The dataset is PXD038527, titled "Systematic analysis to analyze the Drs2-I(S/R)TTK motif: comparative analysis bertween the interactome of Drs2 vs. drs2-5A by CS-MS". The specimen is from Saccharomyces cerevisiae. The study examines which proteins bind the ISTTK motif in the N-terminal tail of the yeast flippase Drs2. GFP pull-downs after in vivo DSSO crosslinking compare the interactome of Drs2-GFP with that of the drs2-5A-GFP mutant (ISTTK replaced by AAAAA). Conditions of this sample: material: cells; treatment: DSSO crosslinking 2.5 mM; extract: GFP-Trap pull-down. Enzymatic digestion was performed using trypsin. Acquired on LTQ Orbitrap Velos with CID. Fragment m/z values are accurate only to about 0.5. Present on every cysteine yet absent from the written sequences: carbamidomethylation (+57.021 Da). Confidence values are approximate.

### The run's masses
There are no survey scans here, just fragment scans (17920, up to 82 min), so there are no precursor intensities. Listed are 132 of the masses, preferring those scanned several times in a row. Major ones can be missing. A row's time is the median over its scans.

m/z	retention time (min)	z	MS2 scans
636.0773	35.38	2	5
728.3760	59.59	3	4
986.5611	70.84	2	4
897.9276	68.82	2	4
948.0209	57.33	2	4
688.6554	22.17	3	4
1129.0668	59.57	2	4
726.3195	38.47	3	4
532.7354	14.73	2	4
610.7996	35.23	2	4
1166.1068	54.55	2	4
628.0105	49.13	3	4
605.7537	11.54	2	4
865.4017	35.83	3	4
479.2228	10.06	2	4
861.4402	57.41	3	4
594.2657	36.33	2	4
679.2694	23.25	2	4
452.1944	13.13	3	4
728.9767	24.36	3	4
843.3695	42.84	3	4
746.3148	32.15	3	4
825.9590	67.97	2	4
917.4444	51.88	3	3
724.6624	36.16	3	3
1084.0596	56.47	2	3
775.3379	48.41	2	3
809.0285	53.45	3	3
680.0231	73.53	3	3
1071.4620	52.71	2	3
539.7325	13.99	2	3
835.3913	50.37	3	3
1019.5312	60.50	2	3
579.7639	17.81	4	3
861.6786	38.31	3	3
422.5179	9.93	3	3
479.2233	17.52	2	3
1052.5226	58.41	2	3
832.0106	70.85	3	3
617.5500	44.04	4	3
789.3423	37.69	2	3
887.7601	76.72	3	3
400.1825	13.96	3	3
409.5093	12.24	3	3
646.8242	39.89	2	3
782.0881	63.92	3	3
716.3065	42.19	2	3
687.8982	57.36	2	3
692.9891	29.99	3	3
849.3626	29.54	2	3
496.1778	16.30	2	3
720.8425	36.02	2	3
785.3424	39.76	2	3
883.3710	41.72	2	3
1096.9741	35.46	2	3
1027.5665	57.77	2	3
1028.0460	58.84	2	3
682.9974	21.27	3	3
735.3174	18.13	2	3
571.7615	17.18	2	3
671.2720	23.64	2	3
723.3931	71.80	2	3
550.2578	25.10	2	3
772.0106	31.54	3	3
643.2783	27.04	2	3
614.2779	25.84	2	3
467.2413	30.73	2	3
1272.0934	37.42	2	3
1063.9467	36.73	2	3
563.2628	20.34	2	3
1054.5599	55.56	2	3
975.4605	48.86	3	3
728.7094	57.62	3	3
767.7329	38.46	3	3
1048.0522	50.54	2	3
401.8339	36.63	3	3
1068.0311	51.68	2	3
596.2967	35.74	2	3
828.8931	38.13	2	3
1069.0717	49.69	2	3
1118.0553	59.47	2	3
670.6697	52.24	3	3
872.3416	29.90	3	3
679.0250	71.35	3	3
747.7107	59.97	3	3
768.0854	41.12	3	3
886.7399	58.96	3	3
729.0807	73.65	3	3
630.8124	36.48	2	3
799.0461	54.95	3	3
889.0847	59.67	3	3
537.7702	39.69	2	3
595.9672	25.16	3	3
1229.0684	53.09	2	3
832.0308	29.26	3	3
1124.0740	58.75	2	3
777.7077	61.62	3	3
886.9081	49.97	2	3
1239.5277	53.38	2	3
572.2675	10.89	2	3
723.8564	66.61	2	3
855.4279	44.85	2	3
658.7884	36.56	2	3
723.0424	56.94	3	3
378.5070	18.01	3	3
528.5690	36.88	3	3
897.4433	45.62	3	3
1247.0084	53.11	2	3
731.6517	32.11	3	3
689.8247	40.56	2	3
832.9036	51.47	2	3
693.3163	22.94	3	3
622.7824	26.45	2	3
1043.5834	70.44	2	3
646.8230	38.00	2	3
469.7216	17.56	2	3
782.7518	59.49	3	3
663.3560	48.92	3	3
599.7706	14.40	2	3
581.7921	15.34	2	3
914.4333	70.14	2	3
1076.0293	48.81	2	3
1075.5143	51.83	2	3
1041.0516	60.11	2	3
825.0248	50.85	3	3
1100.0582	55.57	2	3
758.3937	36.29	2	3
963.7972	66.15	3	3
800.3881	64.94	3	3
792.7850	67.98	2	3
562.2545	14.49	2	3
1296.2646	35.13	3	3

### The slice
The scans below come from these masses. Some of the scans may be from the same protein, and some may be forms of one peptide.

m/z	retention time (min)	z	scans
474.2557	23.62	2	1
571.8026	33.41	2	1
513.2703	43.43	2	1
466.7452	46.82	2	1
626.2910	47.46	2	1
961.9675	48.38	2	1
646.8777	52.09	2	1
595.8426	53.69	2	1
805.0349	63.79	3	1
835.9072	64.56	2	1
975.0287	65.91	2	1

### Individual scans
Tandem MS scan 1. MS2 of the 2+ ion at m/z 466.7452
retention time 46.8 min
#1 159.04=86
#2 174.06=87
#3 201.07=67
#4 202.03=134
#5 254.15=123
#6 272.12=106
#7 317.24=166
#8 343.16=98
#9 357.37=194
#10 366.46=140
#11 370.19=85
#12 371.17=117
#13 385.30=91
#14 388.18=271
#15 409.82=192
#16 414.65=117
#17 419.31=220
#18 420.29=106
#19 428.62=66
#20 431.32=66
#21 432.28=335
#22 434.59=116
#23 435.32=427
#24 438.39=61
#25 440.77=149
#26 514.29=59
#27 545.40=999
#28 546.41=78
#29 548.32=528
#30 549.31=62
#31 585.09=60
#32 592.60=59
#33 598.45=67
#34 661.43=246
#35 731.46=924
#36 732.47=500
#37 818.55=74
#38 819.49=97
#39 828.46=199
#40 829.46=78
Assignments:
- 317.24: y3 +GIK
- 432.28: y4 +D
- 545.40: y5 +I
- 731.46: y6 +W
- 366.46: y6++
- 818.55: y7 +S
- 409.82: y7++
- 202.03: b2 +NS
- 388.18: b3 +W
- 357.37: y6-H2O++
- 370.19: b3-H2O
- 371.17: b3-NH3
- 174.06: a2
- 159.04: immonium W
- 546.41: y5 M+1
- 732.47: y6 M+1
Candidate: NSWIDGIK (confidence 99%)
From: Trafficking protein particle complex II-specific subunit 120 (TRS120, Q04183)

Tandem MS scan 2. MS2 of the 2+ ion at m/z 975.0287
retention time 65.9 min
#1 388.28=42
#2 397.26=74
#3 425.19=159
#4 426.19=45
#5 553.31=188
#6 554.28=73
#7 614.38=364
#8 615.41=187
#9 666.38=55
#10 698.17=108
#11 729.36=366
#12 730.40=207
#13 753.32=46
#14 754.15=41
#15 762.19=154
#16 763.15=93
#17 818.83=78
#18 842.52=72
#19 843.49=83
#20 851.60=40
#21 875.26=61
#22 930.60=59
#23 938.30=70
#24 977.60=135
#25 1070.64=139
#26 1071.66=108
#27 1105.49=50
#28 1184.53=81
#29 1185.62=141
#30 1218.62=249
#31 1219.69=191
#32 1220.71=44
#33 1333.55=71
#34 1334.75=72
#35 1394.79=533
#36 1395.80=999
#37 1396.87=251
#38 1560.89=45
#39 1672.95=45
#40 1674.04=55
Assignments:
- 388.28: y3 +LKK
- 729.36: y7
- 842.52: y8 +L
- 1334.75: b12
- 753.32: y13-H2O++
- 730.40: y7 M+1
Candidate: DGRPLYFEELGGINLKK (confidence 40%); else other (confidence 60%)
From: CRAL-TRIO domain-containing protein YKL091C (YKL091C, P33324), if the peptide is right

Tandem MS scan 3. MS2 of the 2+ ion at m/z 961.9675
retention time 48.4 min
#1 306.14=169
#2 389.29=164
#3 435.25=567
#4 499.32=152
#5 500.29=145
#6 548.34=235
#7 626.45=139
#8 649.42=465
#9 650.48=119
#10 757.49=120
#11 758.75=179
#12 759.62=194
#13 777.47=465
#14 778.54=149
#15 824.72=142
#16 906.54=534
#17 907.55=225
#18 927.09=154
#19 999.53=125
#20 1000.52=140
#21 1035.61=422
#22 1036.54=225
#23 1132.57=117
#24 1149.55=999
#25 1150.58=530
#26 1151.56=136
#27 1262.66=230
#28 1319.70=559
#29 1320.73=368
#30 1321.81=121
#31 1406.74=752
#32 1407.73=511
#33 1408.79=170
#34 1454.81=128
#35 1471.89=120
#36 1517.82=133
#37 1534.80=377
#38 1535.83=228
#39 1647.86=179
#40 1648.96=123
Assignments:
- 306.14: y2 +MR
- 435.25: y3 +E
- 548.34: y4 +I
- 649.42: y5 +T
- 777.47: y6 +Q
- 906.54: y7 +E
- 1035.61: y8 +E
- 1149.55: y9 +N
- 1262.66: y10 +L
- 1319.70: y11 +G
- 1406.74: y12 +S
- 1534.80: y13 +Q
- 1647.86: y14 +I
- 824.72: y14++
- 389.29: b3 +QFI
- 1132.57: y9-NH3
- 1517.82: y13-NH3
- 499.32: b4-H2O
- 757.49: b7-NH3
- 999.53: b9-H2O
- 1000.52: b9-NH3
- 650.48: y5 M+1
- 778.54: y6 M+1
- 907.55: y7 M+1
- 1036.54: y8 M+1
- 1150.58: y9 M+1
- 1320.73: y11 M+1
- 1407.73: y12 M+1
- 1535.83: y13 M+1
- 1648.96: y14 M+1
Candidate: QFIQSGLNEEQTIEMR (confidence 99%)
From: Trafficking protein particle complex II-specific subunit 120 (TRS120, Q04183)

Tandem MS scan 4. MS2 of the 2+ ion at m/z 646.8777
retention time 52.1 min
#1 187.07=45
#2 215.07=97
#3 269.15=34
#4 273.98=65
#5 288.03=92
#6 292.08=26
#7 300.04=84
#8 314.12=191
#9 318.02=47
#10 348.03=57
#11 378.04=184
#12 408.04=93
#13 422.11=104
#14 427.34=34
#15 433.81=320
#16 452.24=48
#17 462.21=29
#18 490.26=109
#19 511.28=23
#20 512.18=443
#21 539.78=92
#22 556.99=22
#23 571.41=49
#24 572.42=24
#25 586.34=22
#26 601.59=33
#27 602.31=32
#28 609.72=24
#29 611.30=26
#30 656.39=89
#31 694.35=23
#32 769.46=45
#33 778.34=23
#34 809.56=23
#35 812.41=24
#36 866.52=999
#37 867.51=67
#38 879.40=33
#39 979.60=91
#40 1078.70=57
Assignments:
- 462.21: y3 +WTR
- 656.39: y5 +GH
- 769.46: y6 +I
- 866.52: y7 +P
- 433.81: y7++
- 979.60: y8 +I
- 490.26: y8++
- 1078.70: y9 +V
- 539.78: y9++
- 215.07: b2 +TL
- 314.12: b3 +V
- 427.34: b4 +I
- 694.35: b7 +PIG
- 187.07: a2
- 867.51: y7 M+1
Candidate: TLVIPIGHWTR (confidence 99%)
From: Trafficking protein particle complex II-specific subunit 120 (TRS120, Q04183)

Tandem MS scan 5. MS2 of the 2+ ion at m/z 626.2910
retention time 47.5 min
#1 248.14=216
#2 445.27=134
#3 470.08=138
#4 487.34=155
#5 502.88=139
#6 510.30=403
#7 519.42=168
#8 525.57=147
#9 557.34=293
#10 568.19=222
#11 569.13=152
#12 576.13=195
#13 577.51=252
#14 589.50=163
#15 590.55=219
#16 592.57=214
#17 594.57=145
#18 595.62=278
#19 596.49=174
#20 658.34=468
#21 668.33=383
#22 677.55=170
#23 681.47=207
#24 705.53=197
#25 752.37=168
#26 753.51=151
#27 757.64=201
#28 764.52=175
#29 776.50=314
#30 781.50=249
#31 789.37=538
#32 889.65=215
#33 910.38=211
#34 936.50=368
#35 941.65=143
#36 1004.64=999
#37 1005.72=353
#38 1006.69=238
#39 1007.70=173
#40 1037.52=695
Assignments:
- 557.34: y4
- 658.34: y5 +T
- 789.37: y6 +M
- 936.50: y7 +F
- 1037.52: y8 +T
- 519.42: y8++
- 576.13: y9++ +L
- 510.30: y8-H2O++
- 445.27: b4-H2O
- 764.52: b7-H2O
Candidate: TLTFMTSCYK (confidence 99%)
From: Trafficking protein particle complex II-specific subunit 120 (TRS120, Q04183)

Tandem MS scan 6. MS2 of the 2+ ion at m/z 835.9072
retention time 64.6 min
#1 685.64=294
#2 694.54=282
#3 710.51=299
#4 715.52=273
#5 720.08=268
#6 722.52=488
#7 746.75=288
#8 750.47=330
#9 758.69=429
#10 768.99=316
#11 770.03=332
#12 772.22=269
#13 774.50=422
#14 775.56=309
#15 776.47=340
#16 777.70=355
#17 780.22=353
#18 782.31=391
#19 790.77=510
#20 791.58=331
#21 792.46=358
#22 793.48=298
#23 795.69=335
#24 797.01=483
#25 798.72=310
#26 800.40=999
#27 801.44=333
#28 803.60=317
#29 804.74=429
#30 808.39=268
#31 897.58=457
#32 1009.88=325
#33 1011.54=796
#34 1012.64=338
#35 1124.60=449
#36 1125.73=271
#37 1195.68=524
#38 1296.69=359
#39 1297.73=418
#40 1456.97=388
Assignments:
- 897.58: y7
- 1011.54: y8 +N
- 1124.60: y9 +L
- 1195.68: y10 +A
- 1296.69: y11 +T
- 774.50: b7
- 1012.64: y8 M+1
- 1125.73: y9 M+1
Candidate: NFLTALNSYYSSYK (confidence 90%)
From: Trafficking protein particle complex II-specific subunit 120 (TRS120, Q04183)

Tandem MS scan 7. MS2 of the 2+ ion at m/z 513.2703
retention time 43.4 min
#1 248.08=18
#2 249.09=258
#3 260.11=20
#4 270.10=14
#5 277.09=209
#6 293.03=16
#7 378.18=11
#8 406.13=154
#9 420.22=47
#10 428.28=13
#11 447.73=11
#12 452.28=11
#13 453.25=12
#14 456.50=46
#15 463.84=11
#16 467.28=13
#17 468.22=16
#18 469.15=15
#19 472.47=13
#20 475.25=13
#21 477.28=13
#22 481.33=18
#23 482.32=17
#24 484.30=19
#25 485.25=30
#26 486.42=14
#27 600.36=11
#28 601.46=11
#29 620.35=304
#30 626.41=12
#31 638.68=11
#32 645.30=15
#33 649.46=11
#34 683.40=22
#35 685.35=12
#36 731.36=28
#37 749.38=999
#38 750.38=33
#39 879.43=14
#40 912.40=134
Assignments:
- 420.22: y3 +CLK
- 620.35: y5 +IS
- 749.38: y6 +E
- 912.40: y7 +Y
- 456.50: y7++
- 277.09: b2 +IY
- 406.13: b3 +E
- 731.36: y6-H2O
- 249.09: a2
- 750.38: y6 M+1
Candidate: IYEISCLK (confidence 99%)
From: Trafficking protein particle complex II-specific subunit 120 (TRS120, Q04183)

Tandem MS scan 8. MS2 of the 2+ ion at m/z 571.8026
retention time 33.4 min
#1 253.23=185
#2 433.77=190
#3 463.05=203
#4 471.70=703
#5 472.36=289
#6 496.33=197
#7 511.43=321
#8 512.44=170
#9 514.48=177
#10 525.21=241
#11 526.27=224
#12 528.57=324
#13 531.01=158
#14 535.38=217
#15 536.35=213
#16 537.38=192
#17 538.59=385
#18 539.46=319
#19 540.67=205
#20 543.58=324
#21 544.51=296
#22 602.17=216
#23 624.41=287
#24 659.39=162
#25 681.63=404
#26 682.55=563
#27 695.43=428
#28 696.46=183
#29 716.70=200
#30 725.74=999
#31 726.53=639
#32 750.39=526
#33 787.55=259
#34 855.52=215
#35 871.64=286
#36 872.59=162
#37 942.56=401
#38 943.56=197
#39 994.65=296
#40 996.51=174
Assignments:
- 511.43: y4
- 624.41: y5 +I
- 695.43: y6 +A
- 855.52: y7 +C
- 942.56: y8 +S
- 471.70: y8++
- 528.57: y9++ +L
- 996.51: b9
- 696.46: y6 M+1
- 943.56: y8 M+1
Candidate: SLSCAINHIK (confidence 99%)
From: Trafficking protein particle complex II-specific subunit 120 (TRS120, Q04183)

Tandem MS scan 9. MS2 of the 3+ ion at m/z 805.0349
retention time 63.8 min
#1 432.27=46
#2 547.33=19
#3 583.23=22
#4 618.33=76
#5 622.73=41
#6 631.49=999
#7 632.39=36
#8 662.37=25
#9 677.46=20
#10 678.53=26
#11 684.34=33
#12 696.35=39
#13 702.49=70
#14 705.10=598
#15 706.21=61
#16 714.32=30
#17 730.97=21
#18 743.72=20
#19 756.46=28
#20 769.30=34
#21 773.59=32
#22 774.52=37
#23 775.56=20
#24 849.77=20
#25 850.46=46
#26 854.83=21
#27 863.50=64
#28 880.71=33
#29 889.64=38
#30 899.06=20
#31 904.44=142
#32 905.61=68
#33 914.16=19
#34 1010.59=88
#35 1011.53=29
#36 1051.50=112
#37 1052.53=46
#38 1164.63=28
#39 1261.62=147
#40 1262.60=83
Assignments:
- 618.33: y5
- 705.10: y6 +S
- 863.50: y8 +AS
- 432.27: y8++
- 1010.59: y9 +F
- 850.46: y15++
- 714.32: b6
- 702.49: b12++
- 854.83: b15++ +FAS
- 774.52: y7-H2O
- 583.23: b5-H2O
- 696.35: b6-H2O
- 706.21: y6 M+1
- 775.56: y7-H2O M+1
- 1011.53: y9 M+1
Candidate: ELEQTIDTMENVFASSPDMQK (confidence 90%)
From: Trafficking protein particle complex II-specific subunit 120 (TRS120, Q04183)

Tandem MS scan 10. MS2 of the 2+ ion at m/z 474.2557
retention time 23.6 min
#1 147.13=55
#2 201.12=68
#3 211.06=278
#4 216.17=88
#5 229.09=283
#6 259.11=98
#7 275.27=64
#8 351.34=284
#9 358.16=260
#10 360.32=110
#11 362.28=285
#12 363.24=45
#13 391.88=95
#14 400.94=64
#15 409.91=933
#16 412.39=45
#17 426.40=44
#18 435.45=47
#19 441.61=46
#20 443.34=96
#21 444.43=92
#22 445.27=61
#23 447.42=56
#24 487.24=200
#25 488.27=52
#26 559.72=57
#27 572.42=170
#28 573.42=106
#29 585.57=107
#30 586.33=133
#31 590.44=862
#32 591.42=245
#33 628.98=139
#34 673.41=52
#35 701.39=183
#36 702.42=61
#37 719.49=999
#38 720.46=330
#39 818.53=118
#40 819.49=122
Assignments:
- 147.13: y1 +K
- 275.27: y2 +K
- 362.28: y3 +S
- 590.44: y5 +EV
- 719.49: y6 +E
- 360.32: y6++
- 818.53: y7 +V
- 409.91: y7++
- 229.09: b2 +[Acetyl]-SV
- 358.16: b3 +E
- 487.24: b4 +E
- 586.33: b5 +V
- 673.41: b6 +S
- 443.34: y4-H2O
- 572.42: y5-H2O
- 701.39: y6-H2O
- 351.34: y6-H2O++
- 400.94: y7-H2O++
- 211.06: b2-H2O
- 201.12: a2
- 363.24: y3 M+1
- 488.27: b4 M+1
- 591.42: y5 M+1
- 720.46: y6 M+1
Candidate: [Acetyl]-SVEEVSKK (confidence 99%)
From: Eukaryotic translation initiation factor 4E (CDC33, P07260)

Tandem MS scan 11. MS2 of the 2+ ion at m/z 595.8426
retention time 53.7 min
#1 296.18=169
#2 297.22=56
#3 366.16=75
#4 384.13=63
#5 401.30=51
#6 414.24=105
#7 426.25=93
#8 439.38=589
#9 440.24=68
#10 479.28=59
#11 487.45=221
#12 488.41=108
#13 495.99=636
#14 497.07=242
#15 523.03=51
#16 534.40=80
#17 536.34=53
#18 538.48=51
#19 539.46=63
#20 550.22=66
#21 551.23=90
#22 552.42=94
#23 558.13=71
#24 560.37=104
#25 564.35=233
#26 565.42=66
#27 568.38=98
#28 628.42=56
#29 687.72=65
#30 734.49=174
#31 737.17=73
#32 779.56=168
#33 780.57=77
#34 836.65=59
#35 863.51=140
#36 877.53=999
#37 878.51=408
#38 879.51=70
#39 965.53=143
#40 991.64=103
Assignments:
- 877.53: y7
- 439.38: y7++
- 495.99: y8++ +I
- 539.46: y9++ +S
- 296.18: b3-H2O
- 878.51: y7 M+1
Candidate: LSIPYEVTLR (confidence 99%)
From: Trafficking protein particle complex II-specific subunit 120 (TRS120, Q04183)

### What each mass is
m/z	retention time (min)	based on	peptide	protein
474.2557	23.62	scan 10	[Acetyl]-SVEEVSKK	CDC33
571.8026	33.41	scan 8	SLSCAINHIK	TRS120
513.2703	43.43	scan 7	IYEISCLK	TRS120
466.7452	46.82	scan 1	NSWIDGIK	TRS120
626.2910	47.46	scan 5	TLTFMTSCYK	TRS120
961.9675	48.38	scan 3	QFIQSGLNEEQTIEMR	TRS120
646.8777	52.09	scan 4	TLVIPIGHWTR	TRS120
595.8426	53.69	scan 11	LSIPYEVTLR	TRS120
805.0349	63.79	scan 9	ELEQTIDTMENVFASSPDMQK	TRS120
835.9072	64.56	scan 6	NFLTALNSYYSSYK	TRS120
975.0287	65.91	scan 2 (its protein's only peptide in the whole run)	DGRPLYFEELGGINLKK (only a guess)	YKL091C, if the peptide is right (rests on one peptide)

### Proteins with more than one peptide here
- Scans 1, 3, 4, 5, 6, 7, 8, 9 and 11: 9 peptides of Trafficking protein particle complex II-specific subunit 120 (TRS120, Q04183). These scans cover residues 18-28, 135-155, 167-180, 447-456, 795-802, 881-890, 983-992, 1046-1053 and 1103-1118 of its 1289 residues.